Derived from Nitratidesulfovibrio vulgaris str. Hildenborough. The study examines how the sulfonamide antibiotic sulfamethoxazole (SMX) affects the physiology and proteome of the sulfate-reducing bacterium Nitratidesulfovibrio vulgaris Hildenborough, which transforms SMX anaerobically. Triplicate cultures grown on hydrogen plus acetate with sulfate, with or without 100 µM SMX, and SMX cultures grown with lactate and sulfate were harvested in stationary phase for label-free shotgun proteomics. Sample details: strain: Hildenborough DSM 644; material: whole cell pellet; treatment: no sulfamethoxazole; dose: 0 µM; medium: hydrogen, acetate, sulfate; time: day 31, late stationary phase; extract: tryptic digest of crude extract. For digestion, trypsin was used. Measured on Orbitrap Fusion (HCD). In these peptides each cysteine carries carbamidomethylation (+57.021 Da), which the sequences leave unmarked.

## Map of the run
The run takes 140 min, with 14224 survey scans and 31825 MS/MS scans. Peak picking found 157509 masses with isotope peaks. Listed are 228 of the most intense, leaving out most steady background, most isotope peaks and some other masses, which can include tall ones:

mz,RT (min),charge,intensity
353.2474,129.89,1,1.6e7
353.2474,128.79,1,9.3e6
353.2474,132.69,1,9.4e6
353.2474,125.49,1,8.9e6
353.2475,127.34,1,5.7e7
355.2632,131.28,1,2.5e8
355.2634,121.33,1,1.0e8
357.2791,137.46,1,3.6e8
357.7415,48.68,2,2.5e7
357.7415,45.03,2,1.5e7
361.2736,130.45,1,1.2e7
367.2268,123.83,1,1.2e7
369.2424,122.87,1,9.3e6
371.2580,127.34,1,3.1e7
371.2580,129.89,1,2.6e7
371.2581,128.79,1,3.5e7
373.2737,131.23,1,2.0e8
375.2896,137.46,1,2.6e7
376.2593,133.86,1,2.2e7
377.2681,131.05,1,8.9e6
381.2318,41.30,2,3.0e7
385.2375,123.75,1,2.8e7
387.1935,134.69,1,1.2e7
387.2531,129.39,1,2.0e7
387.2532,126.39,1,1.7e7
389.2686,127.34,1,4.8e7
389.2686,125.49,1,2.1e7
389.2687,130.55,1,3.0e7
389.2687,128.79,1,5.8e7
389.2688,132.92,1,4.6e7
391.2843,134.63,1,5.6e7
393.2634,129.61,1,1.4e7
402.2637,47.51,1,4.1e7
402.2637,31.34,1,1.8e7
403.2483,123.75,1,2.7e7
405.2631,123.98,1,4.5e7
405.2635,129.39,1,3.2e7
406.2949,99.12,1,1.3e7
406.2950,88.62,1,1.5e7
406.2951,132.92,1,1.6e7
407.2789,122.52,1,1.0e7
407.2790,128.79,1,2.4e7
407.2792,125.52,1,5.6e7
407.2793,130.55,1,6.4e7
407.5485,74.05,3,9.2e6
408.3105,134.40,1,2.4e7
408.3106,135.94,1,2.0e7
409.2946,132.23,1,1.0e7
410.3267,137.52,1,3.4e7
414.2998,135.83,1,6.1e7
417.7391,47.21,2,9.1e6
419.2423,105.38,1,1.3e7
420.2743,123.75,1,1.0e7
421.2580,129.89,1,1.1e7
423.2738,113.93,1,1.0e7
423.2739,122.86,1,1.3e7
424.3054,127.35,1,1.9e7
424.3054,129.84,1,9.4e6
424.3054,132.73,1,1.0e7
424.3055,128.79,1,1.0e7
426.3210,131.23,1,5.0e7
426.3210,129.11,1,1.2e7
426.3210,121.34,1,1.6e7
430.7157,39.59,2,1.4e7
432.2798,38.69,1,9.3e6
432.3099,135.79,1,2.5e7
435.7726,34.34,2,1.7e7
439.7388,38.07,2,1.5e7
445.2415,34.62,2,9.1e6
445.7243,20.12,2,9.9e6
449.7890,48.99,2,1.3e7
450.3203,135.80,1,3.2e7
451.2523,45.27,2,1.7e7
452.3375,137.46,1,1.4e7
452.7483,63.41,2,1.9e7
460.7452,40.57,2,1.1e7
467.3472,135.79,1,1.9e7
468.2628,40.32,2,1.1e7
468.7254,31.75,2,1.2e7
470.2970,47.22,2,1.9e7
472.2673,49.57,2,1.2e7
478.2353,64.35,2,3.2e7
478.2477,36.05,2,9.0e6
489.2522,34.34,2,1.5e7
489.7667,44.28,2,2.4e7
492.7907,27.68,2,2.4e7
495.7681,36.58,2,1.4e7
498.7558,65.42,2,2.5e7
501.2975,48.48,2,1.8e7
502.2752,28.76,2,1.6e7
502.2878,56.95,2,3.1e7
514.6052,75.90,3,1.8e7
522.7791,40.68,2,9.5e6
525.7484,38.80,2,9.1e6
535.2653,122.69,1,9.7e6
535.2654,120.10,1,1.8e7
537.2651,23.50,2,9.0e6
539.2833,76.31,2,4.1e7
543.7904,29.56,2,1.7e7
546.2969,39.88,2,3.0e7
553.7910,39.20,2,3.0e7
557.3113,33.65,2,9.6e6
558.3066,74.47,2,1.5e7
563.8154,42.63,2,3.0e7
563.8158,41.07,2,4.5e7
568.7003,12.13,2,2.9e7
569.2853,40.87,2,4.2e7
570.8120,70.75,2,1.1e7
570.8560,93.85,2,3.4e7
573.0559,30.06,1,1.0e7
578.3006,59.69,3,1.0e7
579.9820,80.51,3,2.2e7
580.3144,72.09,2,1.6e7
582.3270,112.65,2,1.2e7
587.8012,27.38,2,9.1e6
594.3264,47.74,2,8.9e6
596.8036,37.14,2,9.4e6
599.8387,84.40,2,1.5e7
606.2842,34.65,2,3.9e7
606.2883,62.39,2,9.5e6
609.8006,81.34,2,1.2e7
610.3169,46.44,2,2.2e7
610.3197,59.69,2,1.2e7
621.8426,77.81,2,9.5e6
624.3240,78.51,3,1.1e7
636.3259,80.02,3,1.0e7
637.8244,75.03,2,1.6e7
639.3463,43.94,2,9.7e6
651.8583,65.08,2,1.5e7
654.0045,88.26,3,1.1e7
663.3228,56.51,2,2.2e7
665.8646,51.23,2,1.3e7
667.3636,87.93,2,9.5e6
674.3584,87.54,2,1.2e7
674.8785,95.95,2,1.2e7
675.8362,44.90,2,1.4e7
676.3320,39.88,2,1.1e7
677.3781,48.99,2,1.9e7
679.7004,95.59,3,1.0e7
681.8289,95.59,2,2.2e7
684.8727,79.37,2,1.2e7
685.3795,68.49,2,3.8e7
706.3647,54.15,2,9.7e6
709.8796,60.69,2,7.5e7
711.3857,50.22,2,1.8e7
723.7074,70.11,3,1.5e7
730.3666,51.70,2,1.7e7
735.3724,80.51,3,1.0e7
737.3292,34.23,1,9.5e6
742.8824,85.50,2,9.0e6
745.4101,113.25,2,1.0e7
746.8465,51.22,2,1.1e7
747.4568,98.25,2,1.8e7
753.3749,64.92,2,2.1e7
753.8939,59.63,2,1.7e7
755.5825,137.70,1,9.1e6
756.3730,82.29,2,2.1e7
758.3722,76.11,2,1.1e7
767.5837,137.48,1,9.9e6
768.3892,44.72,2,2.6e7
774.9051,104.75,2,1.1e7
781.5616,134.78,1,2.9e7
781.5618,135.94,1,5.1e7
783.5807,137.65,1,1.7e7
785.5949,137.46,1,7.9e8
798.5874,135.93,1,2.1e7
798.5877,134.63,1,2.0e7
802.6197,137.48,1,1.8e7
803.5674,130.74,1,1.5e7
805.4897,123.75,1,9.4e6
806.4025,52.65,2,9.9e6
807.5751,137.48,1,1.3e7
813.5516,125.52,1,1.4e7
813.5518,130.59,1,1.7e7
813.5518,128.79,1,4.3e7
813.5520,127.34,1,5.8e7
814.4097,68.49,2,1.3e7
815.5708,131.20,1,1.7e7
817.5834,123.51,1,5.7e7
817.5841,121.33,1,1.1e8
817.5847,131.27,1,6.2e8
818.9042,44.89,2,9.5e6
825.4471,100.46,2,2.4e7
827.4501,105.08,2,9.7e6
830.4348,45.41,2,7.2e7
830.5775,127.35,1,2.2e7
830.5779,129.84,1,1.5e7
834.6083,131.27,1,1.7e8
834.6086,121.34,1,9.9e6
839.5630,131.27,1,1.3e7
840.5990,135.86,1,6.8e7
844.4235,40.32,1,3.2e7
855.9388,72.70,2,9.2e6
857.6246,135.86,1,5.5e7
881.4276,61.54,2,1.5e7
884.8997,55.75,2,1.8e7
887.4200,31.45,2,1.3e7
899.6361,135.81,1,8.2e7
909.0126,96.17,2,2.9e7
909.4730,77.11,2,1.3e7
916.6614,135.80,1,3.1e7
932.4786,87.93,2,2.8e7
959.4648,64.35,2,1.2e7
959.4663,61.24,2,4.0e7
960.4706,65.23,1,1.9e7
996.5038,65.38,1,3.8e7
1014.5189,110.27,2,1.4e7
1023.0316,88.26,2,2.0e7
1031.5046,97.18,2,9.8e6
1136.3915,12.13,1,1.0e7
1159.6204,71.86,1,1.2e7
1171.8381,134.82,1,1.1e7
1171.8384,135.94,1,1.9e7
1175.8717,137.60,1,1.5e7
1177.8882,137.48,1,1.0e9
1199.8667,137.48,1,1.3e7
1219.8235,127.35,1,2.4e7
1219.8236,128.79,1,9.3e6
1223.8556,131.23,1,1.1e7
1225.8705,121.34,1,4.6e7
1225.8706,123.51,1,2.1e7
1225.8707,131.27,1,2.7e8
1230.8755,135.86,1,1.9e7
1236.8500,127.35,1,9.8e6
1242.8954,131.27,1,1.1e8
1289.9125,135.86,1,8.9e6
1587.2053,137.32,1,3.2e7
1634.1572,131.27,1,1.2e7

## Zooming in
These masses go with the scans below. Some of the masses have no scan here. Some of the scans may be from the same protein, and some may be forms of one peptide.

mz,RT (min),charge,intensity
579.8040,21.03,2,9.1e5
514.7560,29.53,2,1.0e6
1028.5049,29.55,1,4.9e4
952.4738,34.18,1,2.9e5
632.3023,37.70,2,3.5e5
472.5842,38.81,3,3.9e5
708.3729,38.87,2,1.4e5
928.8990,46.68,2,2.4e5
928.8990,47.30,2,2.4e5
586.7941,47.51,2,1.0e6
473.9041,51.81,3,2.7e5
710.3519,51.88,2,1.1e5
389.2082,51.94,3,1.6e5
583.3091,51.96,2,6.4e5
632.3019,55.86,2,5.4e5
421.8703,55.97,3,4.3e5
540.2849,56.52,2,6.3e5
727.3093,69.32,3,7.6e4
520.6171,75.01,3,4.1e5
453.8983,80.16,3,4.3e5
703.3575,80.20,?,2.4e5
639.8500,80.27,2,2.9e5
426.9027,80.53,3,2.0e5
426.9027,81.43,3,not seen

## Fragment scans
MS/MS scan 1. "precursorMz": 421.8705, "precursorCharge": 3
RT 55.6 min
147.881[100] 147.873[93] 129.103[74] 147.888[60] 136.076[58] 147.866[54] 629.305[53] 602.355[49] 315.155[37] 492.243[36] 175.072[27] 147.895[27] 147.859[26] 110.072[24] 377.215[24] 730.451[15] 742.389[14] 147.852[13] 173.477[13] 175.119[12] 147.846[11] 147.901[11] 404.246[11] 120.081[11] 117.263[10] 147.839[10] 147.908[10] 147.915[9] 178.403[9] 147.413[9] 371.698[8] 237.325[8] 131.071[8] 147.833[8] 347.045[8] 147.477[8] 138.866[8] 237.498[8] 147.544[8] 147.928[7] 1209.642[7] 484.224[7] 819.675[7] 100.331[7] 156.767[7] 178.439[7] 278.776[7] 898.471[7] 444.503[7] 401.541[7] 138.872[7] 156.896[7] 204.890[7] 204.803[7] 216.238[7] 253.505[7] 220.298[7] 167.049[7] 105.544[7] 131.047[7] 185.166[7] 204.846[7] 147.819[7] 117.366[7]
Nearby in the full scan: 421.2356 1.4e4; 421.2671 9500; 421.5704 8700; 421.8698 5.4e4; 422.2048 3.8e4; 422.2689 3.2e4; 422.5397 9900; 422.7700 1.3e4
Possible peptides:
  DSYGVLHDTTR - 99%
From: Protein DVU_0535 (DVU_0535, P33389)
Marked peaks:
  110.072 H immonium
  136.076 Y immonium
  175.072 a(2)
  175.119 y(1)
  315.155 y(5) 2+
  371.698 y(6) 2+
  377.215 y(3)
  492.243 y(4)
  629.305 y(5)
  742.389 y(6)
  898.471 y(8)

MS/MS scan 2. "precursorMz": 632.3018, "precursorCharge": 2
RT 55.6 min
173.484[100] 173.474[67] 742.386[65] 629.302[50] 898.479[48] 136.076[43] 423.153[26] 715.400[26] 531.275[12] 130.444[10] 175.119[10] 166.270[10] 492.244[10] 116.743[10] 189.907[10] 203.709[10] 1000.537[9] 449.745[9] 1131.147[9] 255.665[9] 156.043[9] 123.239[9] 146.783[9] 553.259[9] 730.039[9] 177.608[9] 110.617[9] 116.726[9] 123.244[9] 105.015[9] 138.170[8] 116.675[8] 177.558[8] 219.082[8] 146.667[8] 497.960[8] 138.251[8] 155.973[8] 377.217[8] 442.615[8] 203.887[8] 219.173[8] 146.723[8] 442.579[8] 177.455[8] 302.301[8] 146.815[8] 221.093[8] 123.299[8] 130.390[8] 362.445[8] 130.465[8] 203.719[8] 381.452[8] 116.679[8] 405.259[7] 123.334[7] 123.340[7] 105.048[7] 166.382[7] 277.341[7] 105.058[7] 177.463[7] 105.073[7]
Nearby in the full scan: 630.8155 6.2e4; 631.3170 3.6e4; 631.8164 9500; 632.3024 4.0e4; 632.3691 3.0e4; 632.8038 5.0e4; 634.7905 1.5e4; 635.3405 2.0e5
Same neutral mass as scan 1, at another charge and at about the same time. Shared peaks include scan 1's y(1), y(3), y(4), y(5), y(6) and y(8).
Possible peptides:
  DSYGVLHDTTR - 99%
From: Protein DVU_0535 (DVU_0535, P33389)
Marked peaks:
  136.076 Y immonium
  175.119 y(1)
  377.217 y(3)
  423.153 b(4)
  449.745 y(8) 2+
  492.244 y(4)
  531.275 y(9) 2+
  629.302 y(5)
  742.386 y(6)
  898.479 y(8)

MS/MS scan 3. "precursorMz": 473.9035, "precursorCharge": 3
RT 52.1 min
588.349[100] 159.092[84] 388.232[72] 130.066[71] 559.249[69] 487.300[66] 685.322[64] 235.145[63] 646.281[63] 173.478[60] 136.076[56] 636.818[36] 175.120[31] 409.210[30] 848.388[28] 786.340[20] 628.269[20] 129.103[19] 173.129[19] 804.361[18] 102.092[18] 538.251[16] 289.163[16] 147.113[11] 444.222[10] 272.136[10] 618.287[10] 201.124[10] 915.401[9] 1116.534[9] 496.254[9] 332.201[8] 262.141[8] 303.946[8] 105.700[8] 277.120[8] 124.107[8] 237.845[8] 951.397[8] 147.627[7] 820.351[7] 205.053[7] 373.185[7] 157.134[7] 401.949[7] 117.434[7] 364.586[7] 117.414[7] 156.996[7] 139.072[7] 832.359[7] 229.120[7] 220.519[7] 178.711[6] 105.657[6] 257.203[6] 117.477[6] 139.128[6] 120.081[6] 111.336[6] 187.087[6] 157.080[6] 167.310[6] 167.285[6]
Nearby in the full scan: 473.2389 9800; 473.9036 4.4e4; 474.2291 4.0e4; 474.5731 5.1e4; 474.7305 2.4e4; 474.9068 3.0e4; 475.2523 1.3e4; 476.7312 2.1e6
Possible peptides:
  RTDADSWTVVNR - 99%
From: Protein DVU_0535 (DVU_0535, P33389)
Marked peaks:
  159.092 W immonium
  173.129 int. TV-CO
  175.120 y(1)
  201.124 int. TV
  272.136 y(2)-NH3
  289.163 y(2)
  373.185 b(3)
  388.232 y(3)
  444.222 b(4)
  487.300 y(4)
  559.249 b(5)
  588.349 y(5)
  618.287 a(6)
  628.269 b(6)-H2O
  646.281 b(6)
  804.361 a(7)
  832.359 b(7)
  915.401 b(8)-H2O

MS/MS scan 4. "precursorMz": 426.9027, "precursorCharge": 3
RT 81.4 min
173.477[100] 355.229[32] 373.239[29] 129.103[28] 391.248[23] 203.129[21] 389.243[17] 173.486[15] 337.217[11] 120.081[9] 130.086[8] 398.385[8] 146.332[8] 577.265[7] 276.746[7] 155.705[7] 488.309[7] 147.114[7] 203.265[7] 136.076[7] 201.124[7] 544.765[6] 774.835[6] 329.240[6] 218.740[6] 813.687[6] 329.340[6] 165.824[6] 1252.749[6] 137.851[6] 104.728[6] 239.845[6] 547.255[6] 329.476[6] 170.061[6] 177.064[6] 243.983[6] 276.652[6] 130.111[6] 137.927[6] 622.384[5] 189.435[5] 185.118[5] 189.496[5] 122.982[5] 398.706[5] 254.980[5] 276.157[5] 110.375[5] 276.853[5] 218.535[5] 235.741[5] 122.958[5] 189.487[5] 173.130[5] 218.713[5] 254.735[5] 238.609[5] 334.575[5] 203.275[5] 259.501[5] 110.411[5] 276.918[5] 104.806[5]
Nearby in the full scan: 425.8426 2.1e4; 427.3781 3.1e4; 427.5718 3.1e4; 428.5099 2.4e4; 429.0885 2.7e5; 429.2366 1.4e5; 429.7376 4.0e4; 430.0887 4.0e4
Possible peptides:
  AKFDDLTVLEK - 90%
From: Protein DVU_0535 (DVU_0535, P33389)
Marked peaks:
  120.081 F immonium
  129.103 y(1)-H2O
  130.086 y(1)-NH3
  147.114 y(1)
  276.157 y(2)
  389.243 y(3)
  488.309 y(4)
  577.265 b(5)

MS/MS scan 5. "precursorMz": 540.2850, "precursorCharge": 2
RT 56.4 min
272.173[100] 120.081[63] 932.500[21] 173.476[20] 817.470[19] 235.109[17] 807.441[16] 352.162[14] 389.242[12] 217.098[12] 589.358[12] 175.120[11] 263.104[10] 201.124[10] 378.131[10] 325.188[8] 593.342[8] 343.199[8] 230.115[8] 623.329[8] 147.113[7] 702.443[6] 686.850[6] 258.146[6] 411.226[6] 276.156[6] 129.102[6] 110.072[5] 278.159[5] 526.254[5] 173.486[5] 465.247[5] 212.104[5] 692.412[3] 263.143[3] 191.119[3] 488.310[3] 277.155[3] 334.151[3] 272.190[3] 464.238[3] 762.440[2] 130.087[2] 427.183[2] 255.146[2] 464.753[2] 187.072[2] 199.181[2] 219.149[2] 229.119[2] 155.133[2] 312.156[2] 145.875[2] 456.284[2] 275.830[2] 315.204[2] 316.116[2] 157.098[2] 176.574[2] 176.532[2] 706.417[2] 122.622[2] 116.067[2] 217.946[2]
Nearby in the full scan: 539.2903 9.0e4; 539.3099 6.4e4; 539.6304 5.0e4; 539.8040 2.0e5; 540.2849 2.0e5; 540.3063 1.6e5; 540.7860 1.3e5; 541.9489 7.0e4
Relative to scan 4, the neutral mass is about 199.13 Da lighter. Recurring here: that scan's y(1), y(2), y(3) and y(4). Shifted by that mass: scan 4's b(5) to 378.131 (b(3) here).
Possible peptides:
  FDDLTVLEK - 99%
From: Protein DVU_0535 (DVU_0535, P33389)
Marked peaks:
  120.081 F immonium
  129.102 y(1)-H2O
  130.087 y(1)-NH3
  147.113 y(1)
  235.109 a(2)
  258.146 y(2)-H2O
  263.104 b(2)
  276.156 y(2)
  378.131 b(3)
  389.242 y(3)
  488.310 y(4)
  589.358 y(5)
  702.443 y(6)
  817.470 y(7)
  932.500 y(8)
Likely also present: GATLIHVDPR/2 at m/z 539.80, with y(1) 175.120, b(3) 230.115, y(2) 272.173, b(4) 343.199, b(5) 456.284, b(6) 593.342, y(5) 623.329, b(7) 692.412, b(8) 807.441

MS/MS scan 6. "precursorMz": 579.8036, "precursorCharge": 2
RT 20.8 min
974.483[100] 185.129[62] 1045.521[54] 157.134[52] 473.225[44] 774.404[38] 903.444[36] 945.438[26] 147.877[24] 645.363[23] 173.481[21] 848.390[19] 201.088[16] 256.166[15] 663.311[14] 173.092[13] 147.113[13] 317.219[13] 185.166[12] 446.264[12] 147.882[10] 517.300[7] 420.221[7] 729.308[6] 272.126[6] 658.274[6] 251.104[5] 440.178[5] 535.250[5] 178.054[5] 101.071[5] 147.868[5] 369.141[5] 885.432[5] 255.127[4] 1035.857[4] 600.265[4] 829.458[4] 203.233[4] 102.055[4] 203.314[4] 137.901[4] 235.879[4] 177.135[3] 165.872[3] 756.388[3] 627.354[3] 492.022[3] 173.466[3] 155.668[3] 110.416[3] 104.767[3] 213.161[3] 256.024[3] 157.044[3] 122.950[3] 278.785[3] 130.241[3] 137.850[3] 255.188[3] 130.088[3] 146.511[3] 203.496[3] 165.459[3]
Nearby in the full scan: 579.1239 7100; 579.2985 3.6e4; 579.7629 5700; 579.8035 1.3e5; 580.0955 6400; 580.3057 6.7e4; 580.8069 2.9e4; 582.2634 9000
Possible peptides:
  IAAEEQAEAVK - 99%
From: Protein DVU_0535 (DVU_0535, P33389)
Marked peaks:
  101.071 Q immonium
  102.055 E immonium
  130.088 y(1)-NH3
  147.113 y(1)
  157.134 a(2)
  173.092 int. AE-CO
  185.129 b(2)
  201.088 int. AE
  256.166 b(3)
  272.126 int. AAE
  317.219 y(3)
  446.264 y(4)
  517.300 y(5)
  627.354 y(6)-H2O
  645.363 y(6)
  756.388 y(7)-H2O
  774.404 y(7)
  885.432 y(8)-H2O
  903.444 y(8)
  974.483 y(9)
  1045.521 y(10)

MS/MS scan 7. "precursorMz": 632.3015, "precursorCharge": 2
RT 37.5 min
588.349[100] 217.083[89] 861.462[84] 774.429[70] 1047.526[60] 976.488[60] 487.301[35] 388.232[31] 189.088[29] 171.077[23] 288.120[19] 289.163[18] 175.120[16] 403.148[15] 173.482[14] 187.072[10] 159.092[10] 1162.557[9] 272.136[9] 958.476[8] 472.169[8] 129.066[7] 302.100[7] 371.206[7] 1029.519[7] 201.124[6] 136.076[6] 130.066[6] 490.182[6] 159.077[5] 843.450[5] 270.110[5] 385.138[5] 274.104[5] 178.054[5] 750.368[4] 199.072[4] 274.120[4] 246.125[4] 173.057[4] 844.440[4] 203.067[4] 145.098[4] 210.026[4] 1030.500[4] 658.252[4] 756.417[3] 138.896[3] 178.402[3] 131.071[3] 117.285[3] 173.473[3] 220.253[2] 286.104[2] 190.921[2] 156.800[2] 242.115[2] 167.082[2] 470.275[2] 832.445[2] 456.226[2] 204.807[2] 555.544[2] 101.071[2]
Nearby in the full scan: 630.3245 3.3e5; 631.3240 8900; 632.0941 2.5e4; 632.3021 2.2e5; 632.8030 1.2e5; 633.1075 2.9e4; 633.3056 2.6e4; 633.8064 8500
Compared with scan 3, the neutral mass is about 156.10 Da lighter. Shared peaks include scan 3's y(1), y(2), y(3), y(4) and y(5). Shifted by that mass: scan 3's b(3) to 217.083 (b(2) here), b(4) to 288.120 (b(3) here), b(5) to 403.148 (b(4) here), b(6) to 490.182 (b(5) here).
Possible peptides:
  TDADSWTVVNR - 99%
From: Protein DVU_0535 (DVU_0535, P33389)
Marked peaks:
  159.077 int. DA-CO
  159.092 W immonium
  175.120 y(1)
  187.072 int. DA
  189.088 a(2)
  199.072 b(2)-H2O
  201.124 int. TV
  203.067 int. DS
  217.083 b(2)
  246.125 int. SW-CO
  270.110 b(3)-H2O
  272.136 y(2)-NH3
  274.104 int. ADS
  274.120 int. SW
  288.120 b(3)
  289.163 y(2)
  302.100 int. DAD
  371.206 y(3)-NH3
  385.138 b(4)-H2O
  388.232 y(3)
  403.148 b(4)
  470.275 y(4)-NH3
  472.169 b(5)-H2O
  487.301 y(4)
  490.182 b(5)
  588.349 y(5)
  658.252 b(6)-H2O
  756.417 y(6)-H2O
  774.429 y(6)
  843.450 y(7)-H2O
  844.440 y(7)-NH3
  861.462 y(7)
  958.476 y(8)-H2O
  976.488 y(8)
  1029.519 y(9)-H2O
  1030.500 y(9)-NH3
  1047.526 y(9)
  1162.557 y(10)

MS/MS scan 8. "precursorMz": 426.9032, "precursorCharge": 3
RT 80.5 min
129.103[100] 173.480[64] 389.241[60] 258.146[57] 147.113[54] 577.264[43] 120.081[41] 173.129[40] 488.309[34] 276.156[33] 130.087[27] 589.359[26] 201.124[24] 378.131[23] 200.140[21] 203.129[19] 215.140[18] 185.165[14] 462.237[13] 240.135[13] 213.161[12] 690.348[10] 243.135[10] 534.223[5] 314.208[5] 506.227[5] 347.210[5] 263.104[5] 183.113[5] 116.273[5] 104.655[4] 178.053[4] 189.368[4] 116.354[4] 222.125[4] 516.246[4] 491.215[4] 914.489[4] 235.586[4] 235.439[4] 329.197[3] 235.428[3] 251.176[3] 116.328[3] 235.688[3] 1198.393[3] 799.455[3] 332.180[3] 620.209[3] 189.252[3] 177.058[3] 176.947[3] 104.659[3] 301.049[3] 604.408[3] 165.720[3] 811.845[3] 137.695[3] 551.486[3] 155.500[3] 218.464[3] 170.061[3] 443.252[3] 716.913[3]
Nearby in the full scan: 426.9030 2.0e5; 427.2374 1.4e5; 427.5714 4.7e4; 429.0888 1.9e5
Same precursor as scan 4. The peaks in common include that scan's b(5), y(1), y(2), y(3) and y(4).
Possible peptides:
  AKFDDLTVLEK - 99%
From: Protein DVU_0535 (DVU_0535, P33389)
Marked peaks:
  120.081 F immonium
  129.103 y(1)-H2O
  130.087 y(1)-NH3
  147.113 y(1)
  173.129 int. TV-CO
  183.113 b(2)-NH3
  185.165 int. VL-CO
  200.140 b(2)
  201.124 int. TV
  213.161 int. VL
  215.140 int. LT
  243.135 int. LE
  258.146 y(2)-H2O
  263.104 int. FD
  276.156 y(2)
  314.208 int. LTV
  329.197 b(3)-H2O
  347.210 b(3)
  378.131 int. FDD
  389.241 y(3)
  443.252 int. TVLE
  462.237 b(4)
  488.309 y(4)
  491.215 int. FDDL
  506.227 int. KFDD
  577.264 b(5)
  589.359 y(5)
  690.348 b(6)
  799.455 y(7)-H2O
  914.489 y(8)-H2O

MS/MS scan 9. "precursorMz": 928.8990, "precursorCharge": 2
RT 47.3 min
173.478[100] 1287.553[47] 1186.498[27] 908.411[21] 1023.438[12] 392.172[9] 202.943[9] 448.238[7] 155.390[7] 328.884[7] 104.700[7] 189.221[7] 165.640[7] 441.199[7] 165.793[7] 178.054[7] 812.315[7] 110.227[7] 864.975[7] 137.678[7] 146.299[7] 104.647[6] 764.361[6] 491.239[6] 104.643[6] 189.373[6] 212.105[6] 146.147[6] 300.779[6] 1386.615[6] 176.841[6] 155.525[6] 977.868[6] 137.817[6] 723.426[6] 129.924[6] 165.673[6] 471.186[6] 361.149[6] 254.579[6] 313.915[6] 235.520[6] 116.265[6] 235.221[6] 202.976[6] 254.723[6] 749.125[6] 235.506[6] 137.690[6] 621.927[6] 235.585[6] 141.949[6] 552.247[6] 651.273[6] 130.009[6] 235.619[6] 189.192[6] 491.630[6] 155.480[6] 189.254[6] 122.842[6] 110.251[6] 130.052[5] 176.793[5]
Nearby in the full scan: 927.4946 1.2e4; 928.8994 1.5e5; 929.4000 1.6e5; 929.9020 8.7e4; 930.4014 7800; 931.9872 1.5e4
Possible peptides:
  NPDGSVTYDGSLCVGCR - 99%
From: Protein DVU_0535 (DVU_0535, P33389)
Marked peaks:
  212.105 b(2)
  392.172 y(3)
  471.186 b(5)
  491.239 y(4)
  552.247 b(6)-H2O
  651.273 y(5)
  764.361 y(6)
  908.411 y(8)
  1023.438 y(9)
  1186.498 y(10)
  1287.553 y(11)
  1386.615 y(12)

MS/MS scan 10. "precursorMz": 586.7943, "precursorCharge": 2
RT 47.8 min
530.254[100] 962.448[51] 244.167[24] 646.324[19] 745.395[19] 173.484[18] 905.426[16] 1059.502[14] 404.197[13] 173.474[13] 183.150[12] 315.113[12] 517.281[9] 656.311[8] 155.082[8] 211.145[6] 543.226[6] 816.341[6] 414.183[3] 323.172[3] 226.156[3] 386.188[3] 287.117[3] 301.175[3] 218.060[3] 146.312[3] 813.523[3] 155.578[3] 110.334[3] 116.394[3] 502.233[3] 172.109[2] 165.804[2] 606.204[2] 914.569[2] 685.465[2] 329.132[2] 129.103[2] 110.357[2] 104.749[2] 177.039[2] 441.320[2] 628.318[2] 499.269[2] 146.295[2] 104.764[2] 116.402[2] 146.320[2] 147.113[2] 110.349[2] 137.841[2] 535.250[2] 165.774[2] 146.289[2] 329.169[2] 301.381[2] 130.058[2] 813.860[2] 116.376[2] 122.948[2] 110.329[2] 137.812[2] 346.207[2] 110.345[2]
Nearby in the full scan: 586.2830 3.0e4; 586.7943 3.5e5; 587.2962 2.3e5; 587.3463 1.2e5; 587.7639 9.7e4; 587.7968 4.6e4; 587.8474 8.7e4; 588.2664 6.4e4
Possible peptides:
  LPGCVEICPK - 99%
From: Protein DVU_0535 (DVU_0535, P33389)
Marked peaks:
  129.103 y(1)-H2O
  147.113 y(1)
  155.082 int. PG
  183.150 a(2)
  211.145 b(2)
  218.060 int. GC
  226.156 y(2)-H2O
  244.167 y(2)
  315.113 int. PGC
  386.188 y(3)-H2O
  404.197 y(3)
  414.183 int. PGCV
  499.269 y(4)-H2O
  502.233 int. CVEI
  517.281 y(4)
  530.254 y(9) 2+
  543.226 int. PGCVE
  628.318 y(5)-H2O
  646.324 y(5)
  656.311 b(6)
  745.395 y(6)
  905.426 y(7)
  962.448 y(8)
  1059.502 y(9)

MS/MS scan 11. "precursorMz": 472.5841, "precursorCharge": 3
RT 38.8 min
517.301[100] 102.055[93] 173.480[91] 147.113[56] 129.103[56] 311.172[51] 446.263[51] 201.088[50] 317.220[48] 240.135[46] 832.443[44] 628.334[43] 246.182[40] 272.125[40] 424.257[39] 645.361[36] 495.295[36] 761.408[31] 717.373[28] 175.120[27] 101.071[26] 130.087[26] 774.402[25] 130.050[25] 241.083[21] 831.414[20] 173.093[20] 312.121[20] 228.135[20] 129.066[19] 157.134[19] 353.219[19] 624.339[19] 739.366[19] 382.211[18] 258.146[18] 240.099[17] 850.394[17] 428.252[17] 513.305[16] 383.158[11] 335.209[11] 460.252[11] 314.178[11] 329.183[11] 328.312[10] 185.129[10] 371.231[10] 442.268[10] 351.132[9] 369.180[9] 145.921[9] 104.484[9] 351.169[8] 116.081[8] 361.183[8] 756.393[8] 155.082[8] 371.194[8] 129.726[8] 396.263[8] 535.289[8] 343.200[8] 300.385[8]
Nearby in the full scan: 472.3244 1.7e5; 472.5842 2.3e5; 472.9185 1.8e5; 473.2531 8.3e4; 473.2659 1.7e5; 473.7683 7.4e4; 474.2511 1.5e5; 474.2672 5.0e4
Against scan 6, this peptide measures about 257.14 Da heavier. Shared peaks include scan 6's y(1), y(3), y(4), y(5), y(6) and y(7). Moved by the same mass: that scan's b(2) to 442.268 (b(4) here), b(3) to 513.305 (b(5) here).
Possible peptides:
  EKIAAEEQAEAVK - 99%
From: Protein DVU_0535 (DVU_0535, P33389)
Marked peaks:
  101.071 Q immonium
  102.055 a(1)
  129.103 y(1)-H2O
  130.087 y(1)-NH3
  147.113 y(1)
  157.134 int. IA-CO
  173.093 int. AE-CO
  185.129 int. IA
  201.088 int. AE
  240.135 b(2)-H2O
  246.182 y(2)
  258.146 b(2)
  272.125 int. AAE
  314.178 y(6)-H2O 2+
  317.220 y(3)
  353.219 b(3)-H2O
  371.194 int. AEAV
  371.231 b(3)
  424.257 b(4)-H2O
  428.252 y(4)-H2O
  442.268 b(4)
  446.263 y(4)
  495.295 b(5)-H2O
  513.305 b(5)
  517.301 y(5)
  624.339 b(6)-H2O
  628.334 y(6)-NH3
  645.361 y(6)
  756.393 y(7)-H2O
  774.402 y(7)

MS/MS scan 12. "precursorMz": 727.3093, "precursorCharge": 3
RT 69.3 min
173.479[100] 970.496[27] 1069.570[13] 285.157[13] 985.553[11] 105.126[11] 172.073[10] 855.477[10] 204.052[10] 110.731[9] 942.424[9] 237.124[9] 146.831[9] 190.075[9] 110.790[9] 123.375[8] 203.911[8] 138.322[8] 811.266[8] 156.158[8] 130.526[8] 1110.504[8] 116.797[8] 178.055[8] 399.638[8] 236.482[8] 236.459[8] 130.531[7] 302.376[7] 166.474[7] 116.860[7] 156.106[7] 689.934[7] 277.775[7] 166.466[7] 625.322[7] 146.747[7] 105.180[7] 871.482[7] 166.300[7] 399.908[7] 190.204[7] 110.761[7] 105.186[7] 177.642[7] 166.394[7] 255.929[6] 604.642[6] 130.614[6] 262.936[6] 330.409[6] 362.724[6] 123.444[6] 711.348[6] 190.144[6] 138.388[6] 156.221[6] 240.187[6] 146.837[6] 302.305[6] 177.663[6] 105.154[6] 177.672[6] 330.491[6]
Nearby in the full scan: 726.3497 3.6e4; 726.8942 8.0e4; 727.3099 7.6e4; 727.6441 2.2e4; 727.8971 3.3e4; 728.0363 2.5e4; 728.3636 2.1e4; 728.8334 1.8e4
Possible peptides:
  QQCNHCLEPACASACFVK - 55%
From: Protein DVU_0535 (DVU_0535, P33389), if the peptide is right
Marked peaks:
  711.348 y(6)
  811.266 b(6)-NH3
  942.424 y(8)
  1110.504 y(10)

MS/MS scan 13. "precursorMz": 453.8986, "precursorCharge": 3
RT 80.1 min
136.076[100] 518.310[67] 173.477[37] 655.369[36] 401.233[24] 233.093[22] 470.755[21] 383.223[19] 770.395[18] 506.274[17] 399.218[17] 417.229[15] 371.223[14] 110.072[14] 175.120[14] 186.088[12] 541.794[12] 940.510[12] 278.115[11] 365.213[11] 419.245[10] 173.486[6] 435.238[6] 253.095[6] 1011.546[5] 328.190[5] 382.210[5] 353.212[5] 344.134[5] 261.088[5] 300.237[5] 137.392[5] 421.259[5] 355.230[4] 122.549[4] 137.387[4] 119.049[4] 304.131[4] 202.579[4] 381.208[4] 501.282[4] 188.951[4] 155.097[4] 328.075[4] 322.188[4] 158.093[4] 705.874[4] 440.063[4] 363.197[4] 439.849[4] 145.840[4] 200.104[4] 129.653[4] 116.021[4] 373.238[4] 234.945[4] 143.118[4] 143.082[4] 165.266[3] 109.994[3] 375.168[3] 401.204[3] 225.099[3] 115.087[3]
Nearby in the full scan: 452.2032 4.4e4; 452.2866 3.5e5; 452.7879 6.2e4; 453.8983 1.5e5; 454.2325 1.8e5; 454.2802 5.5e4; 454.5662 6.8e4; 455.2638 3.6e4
Possible peptides:
  YNAAGLDHPVFR - 99%
From: Protein DVU_0535 (DVU_0535, P33389)
Marked peaks:
  110.072 H immonium
  115.087 int. AA-CO
  136.076 Y immonium
  143.082 int. AA
  158.093 y(1)-NH3
  175.120 y(1)
  186.088 int. NA
  200.104 int. AAG
  225.099 int. DH-CO
  253.095 int. DH
  261.088 b(2)-NH3
  278.115 b(2)
  322.188 y(2)
  328.190 y(5) 2+
  421.259 y(3)
  470.755 y(8) 2+
  501.282 y(4)-NH3
  506.274 y(9) 2+
  518.310 y(4)
  541.794 y(10) 2+
  655.369 y(5)
  770.395 y(6)
  940.510 y(8)
  1011.546 y(9)

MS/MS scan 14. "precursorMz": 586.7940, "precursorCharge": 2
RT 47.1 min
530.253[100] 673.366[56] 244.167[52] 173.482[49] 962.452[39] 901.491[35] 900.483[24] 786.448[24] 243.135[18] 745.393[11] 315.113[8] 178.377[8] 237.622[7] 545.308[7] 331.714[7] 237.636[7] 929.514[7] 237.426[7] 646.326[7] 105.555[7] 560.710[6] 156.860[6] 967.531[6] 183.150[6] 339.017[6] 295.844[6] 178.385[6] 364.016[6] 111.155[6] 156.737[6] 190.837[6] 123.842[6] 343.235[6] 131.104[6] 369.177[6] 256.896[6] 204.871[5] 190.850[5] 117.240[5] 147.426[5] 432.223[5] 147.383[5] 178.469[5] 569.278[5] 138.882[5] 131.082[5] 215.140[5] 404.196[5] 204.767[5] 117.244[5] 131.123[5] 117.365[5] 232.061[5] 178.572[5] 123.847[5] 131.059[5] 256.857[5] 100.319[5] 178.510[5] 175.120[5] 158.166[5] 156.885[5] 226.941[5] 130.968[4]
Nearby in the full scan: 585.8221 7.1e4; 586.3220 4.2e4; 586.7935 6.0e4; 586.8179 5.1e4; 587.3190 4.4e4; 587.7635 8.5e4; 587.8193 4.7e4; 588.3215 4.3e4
Same precursor as scan 10. Shared peaks include that scan's y(2), y(3), y(5), y(6), y(8) and y(9) 2+.
Possible peptides:
  LPGCVEICPK - 99%
From: Protein DVU_0535 (DVU_0535, P33389)
Marked peaks:
  183.150 a(2)
  244.167 y(2)
  315.113 int. PGC
  404.196 y(3)
  530.253 y(9) 2+
  646.326 y(5)
  745.393 y(6)
  962.452 y(8)

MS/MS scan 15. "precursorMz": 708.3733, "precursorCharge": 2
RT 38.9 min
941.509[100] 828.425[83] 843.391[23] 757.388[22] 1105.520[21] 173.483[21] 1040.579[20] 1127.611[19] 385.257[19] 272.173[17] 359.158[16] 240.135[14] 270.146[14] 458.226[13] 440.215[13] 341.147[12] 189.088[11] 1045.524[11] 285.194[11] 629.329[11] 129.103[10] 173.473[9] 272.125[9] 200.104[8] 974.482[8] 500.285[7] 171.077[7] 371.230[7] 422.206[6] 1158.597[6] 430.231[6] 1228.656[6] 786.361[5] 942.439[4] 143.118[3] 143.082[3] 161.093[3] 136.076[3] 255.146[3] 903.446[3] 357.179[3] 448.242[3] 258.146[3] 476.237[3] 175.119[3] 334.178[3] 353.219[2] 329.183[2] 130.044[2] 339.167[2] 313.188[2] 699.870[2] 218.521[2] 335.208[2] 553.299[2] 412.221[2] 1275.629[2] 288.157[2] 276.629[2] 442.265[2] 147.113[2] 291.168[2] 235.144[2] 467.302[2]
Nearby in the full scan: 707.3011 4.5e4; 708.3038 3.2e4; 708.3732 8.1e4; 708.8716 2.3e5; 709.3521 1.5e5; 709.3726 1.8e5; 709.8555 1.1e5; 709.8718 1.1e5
Same neutral mass as scan 11, at another charge and at about the same time. The peaks in common include that scan's b(2), b(3), b(4) and y(1).
Possible peptides:
  EKIAAEEQAEAVK - 90%
From: Protein DVU_0535 (DVU_0535, P33389)
Marked peaks:
  129.103 y(1)-H2O
  147.113 y(1)
  240.135 b(2)-H2O
  258.146 b(2)
  353.219 b(3)-H2O
  371.230 b(3)
  442.265 b(4)
  699.870 prec-NH3 2+
  757.388 y(7)-NH3
  903.446 y(8)
  974.482 y(9)
  1045.524 y(10)
  1158.597 y(11)
Likely also present: TSTSVIAQEDLPR/2 at m/z 708.87, with y(1) 175.119, b(2) 189.088, y(2) 272.173, y(3) 385.257, b(5) 476.237, y(4) 500.285, y(5) 629.329, y(7) 828.425, y(8) 941.509, y(9) 1040.579, y(10) 1127.611, y(11) 1228.656

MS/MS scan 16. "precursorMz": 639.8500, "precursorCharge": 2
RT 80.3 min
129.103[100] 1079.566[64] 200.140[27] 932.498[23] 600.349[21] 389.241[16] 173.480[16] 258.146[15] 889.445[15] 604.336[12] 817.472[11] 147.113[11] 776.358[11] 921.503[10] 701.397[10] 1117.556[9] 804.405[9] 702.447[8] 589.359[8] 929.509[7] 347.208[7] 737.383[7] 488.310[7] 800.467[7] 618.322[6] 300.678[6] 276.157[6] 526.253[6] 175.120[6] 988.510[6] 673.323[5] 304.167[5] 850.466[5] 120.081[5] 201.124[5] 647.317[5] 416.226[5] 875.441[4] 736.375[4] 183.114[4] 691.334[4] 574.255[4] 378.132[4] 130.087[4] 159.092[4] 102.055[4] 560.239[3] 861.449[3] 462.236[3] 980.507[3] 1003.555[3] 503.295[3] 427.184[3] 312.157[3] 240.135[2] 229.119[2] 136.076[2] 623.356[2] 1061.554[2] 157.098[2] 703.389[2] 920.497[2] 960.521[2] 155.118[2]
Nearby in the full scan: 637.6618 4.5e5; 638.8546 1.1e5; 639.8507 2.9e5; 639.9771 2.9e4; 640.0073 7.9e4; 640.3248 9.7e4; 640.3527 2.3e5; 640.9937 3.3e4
Same neutral mass as scan 4, in a different charge state. The peaks in common include that scan's y(1), y(2), y(3) and y(4).
Possible peptides:
  AKFDDLTVLEK - 99%
From: Protein DVU_0535 (DVU_0535, P33389)
Marked peaks:
  102.055 E immonium
  120.081 F immonium
  129.103 y(1)-H2O
  130.087 y(1)-NH3
  147.113 y(1)
  183.114 b(2)-NH3
  200.140 b(2)
  201.124 int. TV
  229.119 int. DL
  258.146 y(2)-H2O
  276.157 y(2)
  347.208 b(3)
  378.132 int. FDD
  389.241 y(3)
  462.236 b(4)
  488.310 y(4)
  560.239 b(5)-NH3
  589.359 y(5)
  604.336 y(10) 2+
  673.323 b(6)-NH3
  702.447 y(6)
  817.472 y(7)
  932.498 y(8)
  1003.555 b(9)
  1061.554 y(9)-H2O
  1079.566 y(9)

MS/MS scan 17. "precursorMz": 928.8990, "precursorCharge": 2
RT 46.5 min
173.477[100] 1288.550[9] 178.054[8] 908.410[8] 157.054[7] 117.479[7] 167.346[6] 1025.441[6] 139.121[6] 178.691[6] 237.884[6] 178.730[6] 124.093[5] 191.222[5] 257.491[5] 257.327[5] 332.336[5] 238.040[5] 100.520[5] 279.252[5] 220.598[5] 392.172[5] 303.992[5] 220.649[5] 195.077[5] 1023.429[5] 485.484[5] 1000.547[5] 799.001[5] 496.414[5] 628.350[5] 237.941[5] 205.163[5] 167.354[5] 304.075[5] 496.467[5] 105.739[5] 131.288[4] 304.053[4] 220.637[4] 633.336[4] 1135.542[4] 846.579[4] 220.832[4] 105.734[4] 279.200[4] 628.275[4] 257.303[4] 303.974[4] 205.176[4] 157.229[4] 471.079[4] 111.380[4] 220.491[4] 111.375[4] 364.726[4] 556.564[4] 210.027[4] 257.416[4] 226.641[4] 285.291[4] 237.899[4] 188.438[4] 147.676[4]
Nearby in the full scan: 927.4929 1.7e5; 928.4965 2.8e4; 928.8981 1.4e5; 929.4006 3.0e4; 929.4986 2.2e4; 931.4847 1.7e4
The same precursor as scan 9. The peaks in common include scan 9's y(3), y(8) and y(9).
Possible peptides:
  NPDGSVTYDGSLCVGCR - 60%
From: Protein DVU_0535 (DVU_0535, P33389), if the peptide is right
Marked peaks:
  195.077 b(2)-NH3
  392.172 y(3)
  908.410 y(8)
  1023.429 y(9)

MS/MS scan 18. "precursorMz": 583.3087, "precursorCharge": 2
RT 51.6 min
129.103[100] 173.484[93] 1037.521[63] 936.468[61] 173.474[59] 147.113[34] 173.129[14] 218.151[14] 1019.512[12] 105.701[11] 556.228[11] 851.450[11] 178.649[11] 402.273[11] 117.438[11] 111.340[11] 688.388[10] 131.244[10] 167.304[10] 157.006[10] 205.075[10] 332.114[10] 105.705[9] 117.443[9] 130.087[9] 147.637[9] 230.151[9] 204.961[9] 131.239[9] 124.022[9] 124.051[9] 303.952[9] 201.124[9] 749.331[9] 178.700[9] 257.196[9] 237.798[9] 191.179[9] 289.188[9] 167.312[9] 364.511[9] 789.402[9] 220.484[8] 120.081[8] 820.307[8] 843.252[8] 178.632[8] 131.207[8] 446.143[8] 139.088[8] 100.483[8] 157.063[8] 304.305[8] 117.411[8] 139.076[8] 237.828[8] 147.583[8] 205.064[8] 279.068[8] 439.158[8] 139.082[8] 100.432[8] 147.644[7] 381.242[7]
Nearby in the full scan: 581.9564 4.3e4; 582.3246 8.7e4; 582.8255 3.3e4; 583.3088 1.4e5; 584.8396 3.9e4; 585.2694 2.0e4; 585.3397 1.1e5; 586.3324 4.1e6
Possible peptides:
  KTFEEELAAK - 99%
From: Protein DVU_0535 (DVU_0535, P33389)
Marked peaks:
  120.081 F immonium
  129.103 y(1)-H2O
  130.087 y(1)-NH3
  147.113 y(1)
  201.124 y(2)-NH3
  218.151 y(2)
  230.151 b(2)
  289.188 y(3)
  402.273 y(4)
  789.402 y(7)
  936.468 y(8)
  1019.512 b(9)
  1037.521 y(9)

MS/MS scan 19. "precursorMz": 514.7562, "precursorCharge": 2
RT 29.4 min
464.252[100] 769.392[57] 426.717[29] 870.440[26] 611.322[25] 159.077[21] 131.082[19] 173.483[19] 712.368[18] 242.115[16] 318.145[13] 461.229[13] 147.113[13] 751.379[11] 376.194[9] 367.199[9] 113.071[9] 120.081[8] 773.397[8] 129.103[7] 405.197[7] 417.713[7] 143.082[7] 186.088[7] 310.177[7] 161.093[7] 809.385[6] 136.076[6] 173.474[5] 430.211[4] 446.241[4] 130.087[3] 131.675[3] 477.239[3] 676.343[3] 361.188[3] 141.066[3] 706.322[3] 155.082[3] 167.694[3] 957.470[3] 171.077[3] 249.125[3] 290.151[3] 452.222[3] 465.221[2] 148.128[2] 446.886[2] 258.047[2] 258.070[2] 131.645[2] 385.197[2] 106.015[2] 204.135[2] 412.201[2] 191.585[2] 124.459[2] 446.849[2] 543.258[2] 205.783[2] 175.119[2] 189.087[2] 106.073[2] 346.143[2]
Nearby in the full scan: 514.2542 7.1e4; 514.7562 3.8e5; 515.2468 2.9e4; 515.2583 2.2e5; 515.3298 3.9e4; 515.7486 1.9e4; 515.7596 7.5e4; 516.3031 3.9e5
Possible peptides:
  ASTGTFPGYK - 99%
From: Protein DVU_0535 (DVU_0535, P33389)
Marked peaks:
  120.081 F immonium
  129.103 y(1)-H2O
  130.087 y(1)-NH3
  131.082 a(2)
  136.076 Y immonium
  141.066 b(2)-H2O
  147.113 y(1)
  155.082 int. PG
  159.077 b(2)
  161.093 int. ST-CO
  171.077 int. ST-H2O
  189.087 int. ST
  242.115 b(3)-H2O
  249.125 int. TF
  310.177 y(2)
  318.145 int. PGY
  367.199 y(3)
  376.194 y(7)-H2O 2+
  385.197 y(7) 2+
  426.717 y(8)-H2O 2+
  446.241 y(4)-H2O
  464.252 y(4)
  611.322 y(5)
  712.368 y(6)
  751.379 y(7)-H2O
  769.392 y(7)
  870.440 y(8)
  957.470 y(9)

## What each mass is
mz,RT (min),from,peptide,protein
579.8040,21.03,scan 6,IAAEEQAEAVK,DVU_0535
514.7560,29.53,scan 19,ASTGTFPGYK,DVU_0535
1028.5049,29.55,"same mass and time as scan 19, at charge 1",ASTGTFPGYK,DVU_0535
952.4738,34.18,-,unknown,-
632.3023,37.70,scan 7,TDADSWTVVNR,DVU_0535
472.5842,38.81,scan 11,EKIAAEEQAEAVK,DVU_0535
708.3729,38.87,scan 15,EKIAAEEQAEAVK,DVU_0535
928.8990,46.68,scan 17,NPDGSVTYDGSLCVGCR (uncertain),"DVU_0535, if the peptide is right"
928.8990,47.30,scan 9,NPDGSVTYDGSLCVGCR,DVU_0535
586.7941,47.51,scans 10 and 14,LPGCVEICPK,DVU_0535
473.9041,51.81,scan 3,RTDADSWTVVNR,DVU_0535
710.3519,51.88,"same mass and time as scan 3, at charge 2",RTDADSWTVVNR,DVU_0535
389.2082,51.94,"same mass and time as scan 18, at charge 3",KTFEEELAAK,DVU_0535
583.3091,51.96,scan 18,KTFEEELAAK,DVU_0535
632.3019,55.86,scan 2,DSYGVLHDTTR,DVU_0535
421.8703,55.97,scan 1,DSYGVLHDTTR,DVU_0535
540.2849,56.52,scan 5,FDDLTVLEK,DVU_0535
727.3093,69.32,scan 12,QQCNHCLEPACASACFVK (uncertain),"DVU_0535, if the peptide is right"
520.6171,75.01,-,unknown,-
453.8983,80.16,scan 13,YNAAGLDHPVFR,DVU_0535
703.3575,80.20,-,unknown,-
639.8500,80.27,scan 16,AKFDDLTVLEK,DVU_0535
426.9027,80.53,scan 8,AKFDDLTVLEK,DVU_0535
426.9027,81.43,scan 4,AKFDDLTVLEK,DVU_0535

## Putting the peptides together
- Scans 1, 2, 3, 4, 5, 6, 7, 8, 9, 10, 11, 13, 14, 15, 16, 18 and 19: 12 peptides of Protein DVU_0535 (DVU_0535, P33389). These scans cover residues 28-48, 70-80, 83-106, 130-146, 184-193, 289-301 and 343-352 of its 370 residues. Scans 12 and 17 may belong here too.